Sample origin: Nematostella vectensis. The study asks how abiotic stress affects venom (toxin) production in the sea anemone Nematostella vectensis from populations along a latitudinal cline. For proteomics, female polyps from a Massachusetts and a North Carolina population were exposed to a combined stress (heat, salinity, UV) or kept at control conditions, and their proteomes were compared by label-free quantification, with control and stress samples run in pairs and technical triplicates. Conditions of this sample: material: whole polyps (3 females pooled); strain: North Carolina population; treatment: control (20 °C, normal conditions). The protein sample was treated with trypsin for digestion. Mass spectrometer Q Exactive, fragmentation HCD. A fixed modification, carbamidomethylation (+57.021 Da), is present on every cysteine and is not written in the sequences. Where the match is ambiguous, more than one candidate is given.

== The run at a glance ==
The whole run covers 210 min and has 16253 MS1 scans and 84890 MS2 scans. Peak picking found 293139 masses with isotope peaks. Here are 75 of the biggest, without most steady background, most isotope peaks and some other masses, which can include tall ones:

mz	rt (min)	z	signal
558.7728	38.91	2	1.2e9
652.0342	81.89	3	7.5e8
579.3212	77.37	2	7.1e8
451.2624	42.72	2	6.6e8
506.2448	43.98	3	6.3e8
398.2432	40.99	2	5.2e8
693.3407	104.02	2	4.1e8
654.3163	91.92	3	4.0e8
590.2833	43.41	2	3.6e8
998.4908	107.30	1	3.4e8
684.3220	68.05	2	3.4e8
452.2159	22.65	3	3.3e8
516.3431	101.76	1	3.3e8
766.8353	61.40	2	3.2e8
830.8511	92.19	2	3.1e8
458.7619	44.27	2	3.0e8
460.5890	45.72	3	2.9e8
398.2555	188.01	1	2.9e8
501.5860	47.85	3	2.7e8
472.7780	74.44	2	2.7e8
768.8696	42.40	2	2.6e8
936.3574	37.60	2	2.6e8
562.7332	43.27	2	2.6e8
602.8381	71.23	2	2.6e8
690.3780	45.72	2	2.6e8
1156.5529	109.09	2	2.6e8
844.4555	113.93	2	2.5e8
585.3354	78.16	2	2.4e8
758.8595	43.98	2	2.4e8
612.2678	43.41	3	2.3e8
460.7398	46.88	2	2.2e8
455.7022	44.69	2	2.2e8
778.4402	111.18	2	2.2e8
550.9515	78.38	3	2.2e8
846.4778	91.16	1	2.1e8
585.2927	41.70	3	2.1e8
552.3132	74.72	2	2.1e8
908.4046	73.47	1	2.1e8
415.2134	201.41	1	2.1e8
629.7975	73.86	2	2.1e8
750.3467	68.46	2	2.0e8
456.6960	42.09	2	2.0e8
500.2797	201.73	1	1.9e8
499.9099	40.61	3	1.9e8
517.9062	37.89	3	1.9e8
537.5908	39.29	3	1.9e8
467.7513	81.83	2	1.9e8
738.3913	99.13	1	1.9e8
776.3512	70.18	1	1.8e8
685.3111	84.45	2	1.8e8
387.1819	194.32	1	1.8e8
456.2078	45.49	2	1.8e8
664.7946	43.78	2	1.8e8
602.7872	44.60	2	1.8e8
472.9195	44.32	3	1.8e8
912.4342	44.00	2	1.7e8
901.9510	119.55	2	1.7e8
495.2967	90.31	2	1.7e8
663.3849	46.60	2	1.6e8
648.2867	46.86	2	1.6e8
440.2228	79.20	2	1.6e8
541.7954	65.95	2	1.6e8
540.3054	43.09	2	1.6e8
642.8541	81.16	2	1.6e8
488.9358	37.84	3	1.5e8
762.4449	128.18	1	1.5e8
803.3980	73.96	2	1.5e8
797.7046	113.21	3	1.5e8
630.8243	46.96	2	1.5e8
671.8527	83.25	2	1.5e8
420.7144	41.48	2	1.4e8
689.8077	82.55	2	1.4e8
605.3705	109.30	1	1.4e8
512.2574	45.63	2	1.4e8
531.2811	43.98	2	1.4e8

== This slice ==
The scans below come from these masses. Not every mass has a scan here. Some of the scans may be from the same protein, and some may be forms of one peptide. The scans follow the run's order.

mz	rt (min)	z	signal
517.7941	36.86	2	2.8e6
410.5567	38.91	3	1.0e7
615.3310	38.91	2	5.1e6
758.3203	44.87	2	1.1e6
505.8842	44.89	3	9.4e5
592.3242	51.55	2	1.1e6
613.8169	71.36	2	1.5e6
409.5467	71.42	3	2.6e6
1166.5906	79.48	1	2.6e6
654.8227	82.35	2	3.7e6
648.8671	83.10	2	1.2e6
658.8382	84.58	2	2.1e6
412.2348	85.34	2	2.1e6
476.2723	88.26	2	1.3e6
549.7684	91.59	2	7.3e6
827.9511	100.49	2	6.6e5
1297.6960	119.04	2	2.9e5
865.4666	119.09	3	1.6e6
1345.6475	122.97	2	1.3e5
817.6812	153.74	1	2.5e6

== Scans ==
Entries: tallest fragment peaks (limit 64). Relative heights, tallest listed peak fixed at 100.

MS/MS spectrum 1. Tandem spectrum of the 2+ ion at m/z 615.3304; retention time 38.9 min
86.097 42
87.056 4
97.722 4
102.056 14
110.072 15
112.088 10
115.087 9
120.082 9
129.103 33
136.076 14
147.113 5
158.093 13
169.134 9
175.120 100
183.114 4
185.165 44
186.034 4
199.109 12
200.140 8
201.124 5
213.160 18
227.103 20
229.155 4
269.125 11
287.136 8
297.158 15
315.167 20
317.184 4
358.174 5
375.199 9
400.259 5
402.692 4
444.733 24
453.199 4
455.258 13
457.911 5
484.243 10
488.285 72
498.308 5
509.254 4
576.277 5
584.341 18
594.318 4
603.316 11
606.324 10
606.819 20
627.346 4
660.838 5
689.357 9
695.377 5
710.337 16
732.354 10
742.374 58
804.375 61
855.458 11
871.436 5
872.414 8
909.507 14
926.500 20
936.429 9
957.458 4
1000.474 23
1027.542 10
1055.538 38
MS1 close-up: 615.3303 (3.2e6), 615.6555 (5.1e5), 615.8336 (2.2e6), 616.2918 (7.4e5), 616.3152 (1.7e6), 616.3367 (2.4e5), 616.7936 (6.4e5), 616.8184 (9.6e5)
Ions assigned:
86.097	imm L/I
102.056	imm E
112.088	imm R-NH3
158.093	y1-NH3
175.120	y1
185.165	a2
213.160	b2
287.136	y2-NH3
358.174	y3-NH3
375.199	y3
444.733	y7²⁺
488.285	y4
498.308	b4
509.254	y8²⁺
603.316	y5
606.324	precursor-H2O²⁺
606.819	precursor-NH3²⁺
627.346	b5
732.354	y6
742.374	b6
855.458	b7
871.436	y7-NH3
926.500	b8
1000.474	y8-NH3
1027.542	a9
1055.538	b9
Proposed peptide: LVEREDIAER
Conf.: near certain
Protein: Uncharacterized protein (NEMVEDRAFT_v1g63023, A7RM94)

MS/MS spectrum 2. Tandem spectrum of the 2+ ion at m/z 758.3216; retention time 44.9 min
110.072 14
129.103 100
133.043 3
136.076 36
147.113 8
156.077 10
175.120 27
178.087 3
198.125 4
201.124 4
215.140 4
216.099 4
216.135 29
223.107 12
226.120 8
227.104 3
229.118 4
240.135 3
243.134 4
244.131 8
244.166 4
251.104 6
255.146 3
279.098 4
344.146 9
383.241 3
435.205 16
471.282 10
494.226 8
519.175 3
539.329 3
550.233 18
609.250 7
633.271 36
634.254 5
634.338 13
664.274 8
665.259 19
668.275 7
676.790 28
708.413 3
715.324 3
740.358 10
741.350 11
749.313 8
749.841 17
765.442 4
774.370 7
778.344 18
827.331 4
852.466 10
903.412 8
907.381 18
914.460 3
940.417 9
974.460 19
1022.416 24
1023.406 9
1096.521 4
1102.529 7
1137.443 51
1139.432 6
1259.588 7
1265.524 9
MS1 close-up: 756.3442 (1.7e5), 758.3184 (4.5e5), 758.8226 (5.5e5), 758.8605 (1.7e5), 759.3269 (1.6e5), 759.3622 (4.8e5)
Ions assigned:
136.076	imm Y
175.120	y1
198.125	int(SK-H2O)
201.124	int(LD-CO)
215.140	int(EL-CO)
216.135	int(SK)
223.107	a2
229.118	int(LD)
243.134	int(EL)
244.131	int(KD)
251.104	b2
344.146	int(LDD)
435.205	y3
494.226	b4
550.233	y4
609.250	b5
633.271	y10²⁺
665.259	y5
668.275	y11-NH3²⁺
676.790	y11²⁺
749.313	precursor-H2O²⁺
778.344	y6
907.381	y7
1022.416	y8
1137.443	y9
Proposed peptide: YSKDDELDDMER
Conf.: near certain
Protein: Transmembrane 9 superfamily member (NEMVEDRAFT_v1g188125, A7SCC5)

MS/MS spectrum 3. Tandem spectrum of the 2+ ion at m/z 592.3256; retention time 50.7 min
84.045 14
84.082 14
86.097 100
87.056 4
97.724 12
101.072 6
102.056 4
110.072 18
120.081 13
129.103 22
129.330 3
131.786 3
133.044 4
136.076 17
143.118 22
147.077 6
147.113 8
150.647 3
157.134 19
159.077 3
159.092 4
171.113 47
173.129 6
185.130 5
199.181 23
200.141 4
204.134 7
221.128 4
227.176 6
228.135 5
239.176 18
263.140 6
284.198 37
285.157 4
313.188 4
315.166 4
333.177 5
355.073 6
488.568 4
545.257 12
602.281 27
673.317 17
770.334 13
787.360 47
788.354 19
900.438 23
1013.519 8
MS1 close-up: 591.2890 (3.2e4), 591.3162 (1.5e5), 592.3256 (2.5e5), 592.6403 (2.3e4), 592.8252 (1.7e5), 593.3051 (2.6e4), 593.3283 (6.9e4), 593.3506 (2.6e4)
Ions assigned:
84.045	imm E-H2O
84.082	imm K-NH3
86.097	imm L/I
87.056	imm N
102.056	imm E
129.103	y1-H2O
143.118	a2
147.113	y1
157.134	int(AL-CO)
171.113	b2
185.130	int(AL)
199.181	int(LI-CO)
200.141	int(IN-CO)
204.134	y2
227.176	int(LI)
228.135	int(IN)
284.198	b3
315.166	y3-H2O
333.177	y3
545.257	y5
602.281	y6
673.317	y7
770.334	y8-NH3
787.360	y8
900.438	y9
1013.519	y10
Proposed peptide: VALINAGPDEGK
Conf.: near certain
Protein: Large ribosomal subunit protein eL14 (NEMVEDRAFT_v1g244001, A7SAM6)

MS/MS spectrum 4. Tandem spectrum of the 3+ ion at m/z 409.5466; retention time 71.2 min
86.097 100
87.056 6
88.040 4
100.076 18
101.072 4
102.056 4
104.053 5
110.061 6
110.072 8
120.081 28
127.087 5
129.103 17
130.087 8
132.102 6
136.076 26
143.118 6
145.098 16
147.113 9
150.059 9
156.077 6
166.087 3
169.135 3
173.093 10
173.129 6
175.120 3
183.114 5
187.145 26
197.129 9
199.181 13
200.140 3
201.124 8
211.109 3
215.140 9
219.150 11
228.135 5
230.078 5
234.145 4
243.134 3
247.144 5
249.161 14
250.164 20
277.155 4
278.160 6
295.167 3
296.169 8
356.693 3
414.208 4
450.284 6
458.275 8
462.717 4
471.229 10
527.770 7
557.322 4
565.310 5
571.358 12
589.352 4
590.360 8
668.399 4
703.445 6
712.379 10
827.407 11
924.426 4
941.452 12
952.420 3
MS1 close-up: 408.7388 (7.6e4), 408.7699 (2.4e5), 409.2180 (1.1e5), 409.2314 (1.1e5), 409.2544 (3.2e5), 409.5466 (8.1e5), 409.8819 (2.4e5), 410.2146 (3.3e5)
Ions assigned:
86.097	imm L/I
87.056	imm N
88.040	imm D
120.081	imm F
129.103	y1-H2O
130.087	y1-NH3
145.098	a2
147.113	y1
173.093	b2
187.145	int(TL-CO)
197.129	int(TL-H2O)
200.140	int(LN-CO)
215.140	int(TL)
228.135	int(LN)
230.078	int(ND)
277.155	y2-NH3
356.693	y5²⁺
414.208	y6²⁺
450.284	y3
462.717	y7-NH3²⁺
471.229	y7²⁺
527.770	y8²⁺
565.310	y4
712.379	y5
827.407	y6
924.426	y7-NH3
941.452	y7
Proposed peptide: ATLNDFDRFK
Conf.: near certain
Protein: Large ribosomal subunit protein eL14 (NEMVEDRAFT_v1g244001, A7SAM6)

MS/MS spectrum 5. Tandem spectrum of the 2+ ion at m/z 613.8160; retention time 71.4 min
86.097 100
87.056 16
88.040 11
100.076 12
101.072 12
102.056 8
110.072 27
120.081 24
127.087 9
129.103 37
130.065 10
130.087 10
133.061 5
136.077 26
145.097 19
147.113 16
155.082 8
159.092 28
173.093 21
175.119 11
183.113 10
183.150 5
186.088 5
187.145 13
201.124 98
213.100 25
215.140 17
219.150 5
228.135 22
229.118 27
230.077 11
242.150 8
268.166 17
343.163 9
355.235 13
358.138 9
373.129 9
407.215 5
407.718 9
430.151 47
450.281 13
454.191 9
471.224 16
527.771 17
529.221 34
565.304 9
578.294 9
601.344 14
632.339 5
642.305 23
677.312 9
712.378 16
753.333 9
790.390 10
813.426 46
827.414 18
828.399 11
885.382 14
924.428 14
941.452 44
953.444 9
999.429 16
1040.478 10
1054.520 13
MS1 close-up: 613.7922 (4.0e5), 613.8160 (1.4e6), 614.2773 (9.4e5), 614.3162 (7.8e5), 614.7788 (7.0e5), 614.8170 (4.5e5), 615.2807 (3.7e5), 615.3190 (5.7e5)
The same neutral mass as scan 4, in a different charge state and at about the same time. Recurring here: scan 4's y1, y3, y4, y5, y6, y7, y7²⁺ and y8²⁺.
Ions assigned:
86.097	imm L/I
87.056	imm N
88.040	imm D
120.081	imm F
129.103	y1-H2O
130.087	y1-NH3
145.097	a2
147.113	y1
155.082	b2-H2O
173.093	b2
268.166	b3-H2O
343.163	int(LND)
450.281	y3
471.224	y7²⁺
527.771	y8²⁺
565.304	y4
578.294	y9²⁺
712.378	y5
827.414	y6
924.428	y7-NH3
941.452	y7
1054.520	y8
Proposed peptide: ATLNDFDRFK
Conf.: near certain
Protein: Large ribosomal subunit protein eL14 (NEMVEDRAFT_v1g244001, A7SAM6)

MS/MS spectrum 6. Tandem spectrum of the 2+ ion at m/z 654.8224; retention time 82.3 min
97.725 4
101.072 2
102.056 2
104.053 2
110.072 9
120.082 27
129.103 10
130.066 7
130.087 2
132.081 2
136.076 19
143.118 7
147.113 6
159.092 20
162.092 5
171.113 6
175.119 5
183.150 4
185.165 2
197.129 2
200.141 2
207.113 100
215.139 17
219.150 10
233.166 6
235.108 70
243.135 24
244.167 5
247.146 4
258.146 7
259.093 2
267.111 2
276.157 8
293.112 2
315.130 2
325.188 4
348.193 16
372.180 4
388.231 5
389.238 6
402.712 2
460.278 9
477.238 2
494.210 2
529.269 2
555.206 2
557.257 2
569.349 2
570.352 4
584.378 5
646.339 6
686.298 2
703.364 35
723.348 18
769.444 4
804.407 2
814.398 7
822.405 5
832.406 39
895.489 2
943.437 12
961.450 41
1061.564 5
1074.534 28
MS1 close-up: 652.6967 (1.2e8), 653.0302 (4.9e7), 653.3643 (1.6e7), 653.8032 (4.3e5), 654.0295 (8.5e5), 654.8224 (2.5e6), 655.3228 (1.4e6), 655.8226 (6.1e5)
Ions assigned:
102.056	imm E
120.082	imm F
129.103	y1-H2O
130.087	y1-NH3
147.113	y1
207.113	a2
215.139	int(LE-CO)
235.108	b2
243.135	int(LE)
258.146	y2-H2O
259.093	int(EE)
276.157	y2
315.130	int(GGEA)
348.193	b3
372.180	int(LEE)
389.238	y3
460.278	y4
477.238	b4
646.339	y6
703.364	y7
814.398	y8-H2O
832.406	y8
943.437	y9-H2O
961.450	y9
1074.534	y10
Proposed peptide: SFLEEGGEALEK
Conf.: near certain
Protein: Fumarylacetoacetase-like C-terminal domain-containing protein (NEMVEDRAFT_v1g245160, A7SGM7)

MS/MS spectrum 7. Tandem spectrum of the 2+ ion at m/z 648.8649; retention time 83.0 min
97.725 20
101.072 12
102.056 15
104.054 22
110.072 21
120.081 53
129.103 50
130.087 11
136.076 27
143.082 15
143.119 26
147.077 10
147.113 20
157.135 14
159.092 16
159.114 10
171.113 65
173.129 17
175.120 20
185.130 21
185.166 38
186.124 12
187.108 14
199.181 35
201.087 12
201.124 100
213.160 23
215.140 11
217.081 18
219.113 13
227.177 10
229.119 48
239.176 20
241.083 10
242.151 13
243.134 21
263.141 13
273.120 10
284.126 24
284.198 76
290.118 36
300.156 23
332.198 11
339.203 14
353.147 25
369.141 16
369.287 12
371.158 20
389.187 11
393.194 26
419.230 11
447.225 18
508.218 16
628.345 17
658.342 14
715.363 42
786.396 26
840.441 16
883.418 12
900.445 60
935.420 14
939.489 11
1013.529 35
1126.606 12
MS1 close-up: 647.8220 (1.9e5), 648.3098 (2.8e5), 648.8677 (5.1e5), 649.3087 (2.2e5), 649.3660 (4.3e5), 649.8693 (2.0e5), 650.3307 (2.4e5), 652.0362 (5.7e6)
Against scan 3, this peptide measures about 113.08 Da heavier. The peaks in common include that scan's b2 and b3. Moved by the same mass: that scan's y5 to 658.342 (y6 here), y6 to 715.363 (y7 here), y7 to 786.396 (y8 here), y8 to 900.445 (y9 here), y9 to 1013.529 (y10 here).
Ions assigned:
102.056	imm E
143.119	a2
171.113	b2
284.198	b3
658.342	y6
715.363	y7
786.396	y8
883.418	y9-NH3
900.445	y9
1013.529	y10
1126.606	y11
Proposed peptide: VALINAGPDEGKL
Conf.: near certain
Protein: Large ribosomal subunit protein eL14 (NEMVEDRAFT_v1g244001, A7SAM6)

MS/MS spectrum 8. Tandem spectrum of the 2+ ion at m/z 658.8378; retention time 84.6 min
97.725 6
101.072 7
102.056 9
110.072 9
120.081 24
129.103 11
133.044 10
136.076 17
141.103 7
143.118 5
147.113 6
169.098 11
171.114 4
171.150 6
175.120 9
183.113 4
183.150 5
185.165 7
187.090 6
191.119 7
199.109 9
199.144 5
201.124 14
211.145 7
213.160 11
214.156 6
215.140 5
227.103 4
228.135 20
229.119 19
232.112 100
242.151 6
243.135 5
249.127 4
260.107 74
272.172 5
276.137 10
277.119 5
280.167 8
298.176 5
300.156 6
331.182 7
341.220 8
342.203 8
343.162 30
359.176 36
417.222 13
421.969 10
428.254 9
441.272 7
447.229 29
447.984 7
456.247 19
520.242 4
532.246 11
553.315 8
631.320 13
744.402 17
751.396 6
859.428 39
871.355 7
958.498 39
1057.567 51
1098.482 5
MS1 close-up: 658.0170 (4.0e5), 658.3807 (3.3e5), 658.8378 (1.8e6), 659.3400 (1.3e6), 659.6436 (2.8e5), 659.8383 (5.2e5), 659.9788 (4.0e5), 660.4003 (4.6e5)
Ions assigned:
101.072	imm Q
133.044	a1
171.150	int(VV-CO)
175.120	y1
185.165	int(LV-CO)
199.144	int(VV)
201.124	int(DL-CO)
213.160	int(LV)
229.119	int(DL)
232.112	a2
260.107	b2
331.182	a3
343.162	int(VDQ)
359.176	b3
417.222	y3
456.247	int(LVDQ)
532.246	y4
631.320	y5
744.402	y6
859.428	y7
958.498	y8
1057.567	y9
Proposed peptide: CVVVDLVDQNR
Conf.: near certain
Protein: Large ribosomal subunit protein eL14 (NEMVEDRAFT_v1g244001, A7SAM6)

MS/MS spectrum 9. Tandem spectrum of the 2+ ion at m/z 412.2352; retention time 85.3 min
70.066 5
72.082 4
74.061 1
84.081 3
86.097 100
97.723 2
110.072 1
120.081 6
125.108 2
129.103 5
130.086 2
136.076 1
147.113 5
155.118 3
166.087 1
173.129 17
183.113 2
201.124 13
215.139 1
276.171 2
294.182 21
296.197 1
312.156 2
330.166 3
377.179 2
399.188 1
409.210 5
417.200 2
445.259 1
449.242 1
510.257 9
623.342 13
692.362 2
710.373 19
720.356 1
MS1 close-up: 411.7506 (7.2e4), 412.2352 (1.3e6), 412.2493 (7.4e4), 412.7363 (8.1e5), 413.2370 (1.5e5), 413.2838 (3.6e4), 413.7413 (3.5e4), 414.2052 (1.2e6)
Ions assigned:
74.061	imm T
84.081	imm K-NH3
86.097	imm L/I
120.081	imm F
129.103	y1-H2O
130.086	y1-NH3
147.113	y1
173.129	a2
183.113	b2-H2O
201.124	b2
215.139	int(LT)
276.171	y2-H2O
294.182	y2
296.197	b3-H2O
312.156	int(LTD-H2O)
330.166	int(LTD)
409.210	y3
417.200	int(SLTD)
510.257	y4
623.342	y5
692.362	y6-H2O
710.373	y6
Proposed peptide: LSLTDFK
Conf.: near certain
Protein: Large ribosomal subunit protein eL14 (NEMVEDRAFT_v1g244001, A7SAM6)

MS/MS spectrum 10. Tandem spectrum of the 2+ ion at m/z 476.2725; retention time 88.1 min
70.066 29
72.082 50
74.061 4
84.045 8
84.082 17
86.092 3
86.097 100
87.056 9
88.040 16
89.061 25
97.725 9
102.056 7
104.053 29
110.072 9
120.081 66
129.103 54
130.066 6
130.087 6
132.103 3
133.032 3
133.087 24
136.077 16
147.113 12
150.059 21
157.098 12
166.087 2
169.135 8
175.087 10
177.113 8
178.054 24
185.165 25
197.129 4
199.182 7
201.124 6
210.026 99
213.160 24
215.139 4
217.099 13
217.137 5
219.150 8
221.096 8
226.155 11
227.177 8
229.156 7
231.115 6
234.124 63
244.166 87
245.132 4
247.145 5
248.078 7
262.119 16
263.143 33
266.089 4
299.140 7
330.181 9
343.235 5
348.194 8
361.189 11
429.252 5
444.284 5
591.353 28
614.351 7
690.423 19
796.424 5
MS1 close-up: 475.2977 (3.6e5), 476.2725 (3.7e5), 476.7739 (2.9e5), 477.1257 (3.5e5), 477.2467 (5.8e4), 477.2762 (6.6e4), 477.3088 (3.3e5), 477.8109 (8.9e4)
Ions assigned:
70.066	imm P
72.082	imm V
74.061	imm T
84.082	imm K-NH3
87.056	a1
120.081	imm F
129.103	y1-H2O
130.087	y1-NH3
147.113	y1
226.155	y2-H2O
234.124	a2
244.166	y2
262.119	b2
330.181	int(VFT-H2O)
343.235	y3
348.194	int(VFT)
361.189	b3
444.284	y4
591.353	y5
690.423	y6
Proposed peptide: NFVFTVPK
Conf.: near certain
Protein: Fumarylacetoacetase-like C-terminal domain-containing protein (NEMVEDRAFT_v1g245160, A7SGM7)

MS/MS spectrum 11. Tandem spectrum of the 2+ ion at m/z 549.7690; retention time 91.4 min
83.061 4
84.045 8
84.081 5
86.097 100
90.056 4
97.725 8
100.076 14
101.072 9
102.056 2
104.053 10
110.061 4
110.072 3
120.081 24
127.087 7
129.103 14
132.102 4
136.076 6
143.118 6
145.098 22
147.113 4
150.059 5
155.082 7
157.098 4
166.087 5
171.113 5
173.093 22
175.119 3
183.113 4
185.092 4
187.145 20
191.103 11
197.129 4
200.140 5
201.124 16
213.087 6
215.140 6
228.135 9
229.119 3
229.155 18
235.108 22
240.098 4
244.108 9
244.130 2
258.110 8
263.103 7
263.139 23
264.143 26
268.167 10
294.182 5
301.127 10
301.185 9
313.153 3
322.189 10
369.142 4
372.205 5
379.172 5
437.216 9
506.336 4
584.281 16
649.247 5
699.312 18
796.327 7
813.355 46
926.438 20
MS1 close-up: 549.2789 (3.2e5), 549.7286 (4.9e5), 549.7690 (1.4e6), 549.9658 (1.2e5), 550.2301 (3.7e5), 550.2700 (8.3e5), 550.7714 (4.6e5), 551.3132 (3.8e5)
Relative to scan 5, the neutral mass is about 128.09 Da lighter. The peaks in common include scan 5's b2. Shifted by that mass: that scan's y3 to 322.189 (y2 here), y4 to 437.216 (y3 here), y5 to 584.281 (y4 here), y6 to 699.312 (y5 here), y7 to 813.355 (y6 here).
Ions assigned:
86.097	imm L/I
120.081	imm F
145.098	a2
155.082	b2-H2O
166.087	y1
173.093	b2
187.145	int(TL-CO)
197.129	int(TL-H2O)
200.140	int(LN-CO)
215.140	int(TL)
228.135	int(LN)
235.108	int(DF-CO)
263.103	int(DF)
268.167	b3-H2O
322.189	y2
437.216	y3
584.281	y4
699.312	y5
796.327	y6-NH3
813.355	y6
926.438	y7
Proposed peptide: ATLNDFDRF
Conf.: near certain
Protein: Large ribosomal subunit protein eL14 (NEMVEDRAFT_v1g244001, A7SAM6)

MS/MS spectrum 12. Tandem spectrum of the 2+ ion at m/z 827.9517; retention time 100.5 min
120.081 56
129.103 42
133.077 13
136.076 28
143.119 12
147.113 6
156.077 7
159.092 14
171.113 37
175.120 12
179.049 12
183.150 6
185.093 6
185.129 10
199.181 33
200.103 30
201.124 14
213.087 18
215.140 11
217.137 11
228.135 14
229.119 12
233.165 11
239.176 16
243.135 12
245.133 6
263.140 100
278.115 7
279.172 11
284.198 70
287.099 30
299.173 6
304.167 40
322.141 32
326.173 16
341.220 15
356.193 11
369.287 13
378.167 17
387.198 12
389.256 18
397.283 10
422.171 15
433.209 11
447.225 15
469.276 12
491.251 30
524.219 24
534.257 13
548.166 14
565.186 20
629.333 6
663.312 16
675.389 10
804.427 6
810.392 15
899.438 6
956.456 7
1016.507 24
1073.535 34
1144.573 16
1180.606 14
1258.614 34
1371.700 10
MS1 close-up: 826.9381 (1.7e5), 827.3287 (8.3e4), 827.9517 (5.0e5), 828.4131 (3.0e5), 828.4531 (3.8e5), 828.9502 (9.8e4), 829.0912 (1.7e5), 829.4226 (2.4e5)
Against scan 7, this peptide measures about 358.17 Da heavier. Recurring here: that scan's b2 and b3. Shifted by that mass: that scan's y6 to 1016.507 (y9 here), y7 to 1073.535 (y10 here), y8 to 1144.573 (y11 here), y9 to 1258.614 (y12 here), y10 to 1371.700 (y13 here).
Ions assigned:
143.119	a2
171.113	b2
284.198	b3
299.173	int(INA)
341.220	int(LIN)
356.193	int(INAG)
369.287	a4
397.283	b4
675.389	y6
804.427	y7
1016.507	y9
1073.535	y10
1144.573	y11
1258.614	y12
1371.700	y13
Proposed peptide: VALINAGPDEGKLCVV
Conf.: near certain
Protein: Large ribosomal subunit protein eL14 (NEMVEDRAFT_v1g244001, A7SAM6)

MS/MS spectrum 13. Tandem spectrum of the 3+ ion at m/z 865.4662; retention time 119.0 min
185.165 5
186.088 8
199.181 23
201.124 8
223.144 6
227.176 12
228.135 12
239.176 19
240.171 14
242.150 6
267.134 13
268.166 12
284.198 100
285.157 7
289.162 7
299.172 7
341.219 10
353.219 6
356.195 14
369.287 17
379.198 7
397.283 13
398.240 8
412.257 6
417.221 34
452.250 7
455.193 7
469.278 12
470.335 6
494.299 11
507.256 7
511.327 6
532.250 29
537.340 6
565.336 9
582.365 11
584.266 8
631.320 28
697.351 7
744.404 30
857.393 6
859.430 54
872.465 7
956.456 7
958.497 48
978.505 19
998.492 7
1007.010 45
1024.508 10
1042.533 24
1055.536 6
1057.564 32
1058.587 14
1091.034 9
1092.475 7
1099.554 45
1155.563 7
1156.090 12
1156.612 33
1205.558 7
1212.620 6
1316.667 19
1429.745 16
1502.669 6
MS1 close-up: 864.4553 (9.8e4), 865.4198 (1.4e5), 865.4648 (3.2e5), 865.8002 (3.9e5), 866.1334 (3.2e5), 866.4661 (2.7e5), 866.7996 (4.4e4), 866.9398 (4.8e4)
Compared with scan 8, the neutral mass is about 1277.72 Da heavier. The peaks in common include scan 8's y3, y4, y5, y6, y7, y8 and y9.
Ions assigned:
186.088	int(NA)
199.181	int(LI-CO)
227.176	int(LI)
228.135	int(IN)
284.198	b3
289.162	y2
299.172	int(INA)
341.219	int(LIN)
356.195	int(INAG)
369.287	a4
397.283	b4
412.257	int(ALIN)
417.221	y3
494.299	b5-NH3
511.327	b5
532.250	y4
565.336	b6-NH3
582.365	b6
631.320	y5
744.404	y6
859.430	y7
872.465	y15²⁺
958.497	y8
978.505	y17²⁺
998.492	y18-NH3²⁺
1007.010	y18²⁺
1042.533	y19²⁺
1057.564	y9
1091.034	y20-NH3²⁺
1099.554	y20²⁺
1156.090	y21²⁺
1212.620	y22²⁺
1316.667	y11
1429.745	y12
Proposed peptide: VALINAGPDEGKLCVVVDLVDQNR
Conf.: near certain
Protein: Large ribosomal subunit protein eL14 (NEMVEDRAFT_v1g244001, A7SAM6)

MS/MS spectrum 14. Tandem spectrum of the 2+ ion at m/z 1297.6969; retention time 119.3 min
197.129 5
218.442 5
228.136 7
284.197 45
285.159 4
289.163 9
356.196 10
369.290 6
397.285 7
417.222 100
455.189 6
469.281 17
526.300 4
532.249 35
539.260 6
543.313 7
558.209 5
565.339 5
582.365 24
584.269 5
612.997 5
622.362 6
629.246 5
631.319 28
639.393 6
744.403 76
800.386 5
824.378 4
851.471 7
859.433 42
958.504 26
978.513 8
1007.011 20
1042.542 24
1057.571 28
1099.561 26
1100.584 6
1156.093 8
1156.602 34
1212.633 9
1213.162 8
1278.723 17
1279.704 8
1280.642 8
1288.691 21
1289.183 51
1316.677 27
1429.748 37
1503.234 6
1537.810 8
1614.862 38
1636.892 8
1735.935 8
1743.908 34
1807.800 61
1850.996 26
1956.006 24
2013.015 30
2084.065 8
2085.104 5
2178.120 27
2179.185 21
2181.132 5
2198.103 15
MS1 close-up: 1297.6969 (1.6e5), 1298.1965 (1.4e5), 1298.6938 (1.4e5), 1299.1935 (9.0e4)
The same neutral mass as scan 13, in a different charge state and at about the same time. Shared peaks include scan 13's y11, y12, y17²⁺, y18²⁺, y19²⁺, y20²⁺, y21²⁺ and y22²⁺.
Ions assigned:
228.136	int(IN)
284.197	b3
289.163	y2
356.196	int(INAG)
369.290	a4
397.285	b4
417.222	y3
532.249	y4
565.339	b6-NH3
582.365	b6
622.362	b7-NH3
631.319	y5
639.393	b7
744.403	y6
851.471	b9
859.433	y7
958.504	y8
978.513	y17²⁺
1007.011	y18²⁺
1042.542	y19²⁺
1057.571	y9
1099.561	y20²⁺
1156.093	y21²⁺
1212.633	y22²⁺
1278.723	b13
1288.691	precursor-H2O²⁺
1289.183	precursor-NH3²⁺
1316.677	y11
1429.748	y12
1537.810	b15
1614.862	y14
1636.892	b16
1735.935	b17
1743.908	y15
1850.996	b18
1956.006	y17
2013.015	y18
2084.065	y19
2178.120	b21
2198.103	y20
Proposed peptide: VALINAGPDEGKLCVVVDLVDQNR
Conf.: near certain
Protein: Large ribosomal subunit protein eL14 (NEMVEDRAFT_v1g244001, A7SAM6)

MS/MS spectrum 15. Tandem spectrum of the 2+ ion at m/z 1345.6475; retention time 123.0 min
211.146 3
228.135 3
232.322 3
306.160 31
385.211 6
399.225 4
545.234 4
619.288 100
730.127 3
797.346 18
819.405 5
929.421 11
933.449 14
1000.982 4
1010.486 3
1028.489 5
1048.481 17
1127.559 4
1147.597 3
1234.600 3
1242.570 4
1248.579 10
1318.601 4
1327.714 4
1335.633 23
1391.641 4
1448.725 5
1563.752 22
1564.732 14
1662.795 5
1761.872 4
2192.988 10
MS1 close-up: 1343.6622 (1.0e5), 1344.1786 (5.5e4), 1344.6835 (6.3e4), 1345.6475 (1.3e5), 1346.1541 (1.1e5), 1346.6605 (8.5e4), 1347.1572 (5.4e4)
Ions assigned:
211.146	int(IP)
306.160	y2
385.211	b4
399.225	int(GVEL)
619.288	y5
819.405	y7
929.421	b10
933.449	y8
1010.486	b11-H2O
1028.489	b11
1048.481	y9
1127.559	b12
1242.570	b13
1248.579	y11
1318.601	y12-NH3
1335.633	y12
1448.725	y13
1563.752	y14
1662.795	y15
1761.872	y16
2192.988	y21
Proposed peptide: VGVELSDGGDVVDISTVDNSIPTDMR
Conf.: very likely
Protein: Fumarylacetoacetase-like C-terminal domain-containing protein (NEMVEDRAFT_v1g245160, A7SGM7)

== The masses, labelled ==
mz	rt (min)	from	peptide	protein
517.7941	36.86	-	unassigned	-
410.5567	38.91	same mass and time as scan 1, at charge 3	LVEREDIAER	Uncharacterized protein (A7RM94)
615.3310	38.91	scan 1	LVEREDIAER	Uncharacterized protein (A7RM94)
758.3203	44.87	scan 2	YSKDDELDDMER	Transmembrane 9 superfamily member (A7SCC5)
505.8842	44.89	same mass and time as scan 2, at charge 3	YSKDDELDDMER	Transmembrane 9 superfamily member (A7SCC5)
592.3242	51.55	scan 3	VALINAGPDEGK	Large ribosomal subunit protein eL14 (A7SAM6)
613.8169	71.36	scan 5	ATLNDFDRFK	Large ribosomal subunit protein eL14 (A7SAM6)
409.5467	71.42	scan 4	ATLNDFDRFK	Large ribosomal subunit protein eL14 (A7SAM6)
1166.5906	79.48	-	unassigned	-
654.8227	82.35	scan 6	SFLEEGGEALEK	Fumarylacetoacetase-like C-terminal domain-containing protein (A7SGM7)
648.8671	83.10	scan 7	VALINAGPDEGKL	Large ribosomal subunit protein eL14 (A7SAM6)
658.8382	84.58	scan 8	CVVVDLVDQNR	Large ribosomal subunit protein eL14 (A7SAM6)
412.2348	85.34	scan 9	LSLTDFK	Large ribosomal subunit protein eL14 (A7SAM6)
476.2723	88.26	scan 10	NFVFTVPK	Fumarylacetoacetase-like C-terminal domain-containing protein (A7SGM7)
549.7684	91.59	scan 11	ATLNDFDRF	Large ribosomal subunit protein eL14 (A7SAM6)
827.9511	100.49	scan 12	VALINAGPDEGKLCVV	Large ribosomal subunit protein eL14 (A7SAM6)
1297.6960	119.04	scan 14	VALINAGPDEGKLCVVVDLVDQNR	Large ribosomal subunit protein eL14 (A7SAM6)
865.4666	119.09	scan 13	VALINAGPDEGKLCVVVDLVDQNR	Large ribosomal subunit protein eL14 (A7SAM6)
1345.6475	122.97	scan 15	VGVELSDGGDVVDISTVDNSIPTDMR	Fumarylacetoacetase-like C-terminal domain-containing protein (A7SGM7)
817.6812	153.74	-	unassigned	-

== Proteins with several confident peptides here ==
- Scans 3, 4, 5, 7, 8, 9, 11, 12, 13 and 14: 8 peptides of Large ribosomal subunit protein eL14 (NEMVEDRAFT_v1g244001, A7SAM6). These scans cover residues 12-35, 55-61 and 102-111 of its 136 residues.
- Scans 6, 10 and 15: 3 peptides of Fumarylacetoacetase-like C-terminal domain-containing protein (NEMVEDRAFT_v1g245160, A7SGM7). These scans cover residues 14-51 and 223-230 of its 299 residues.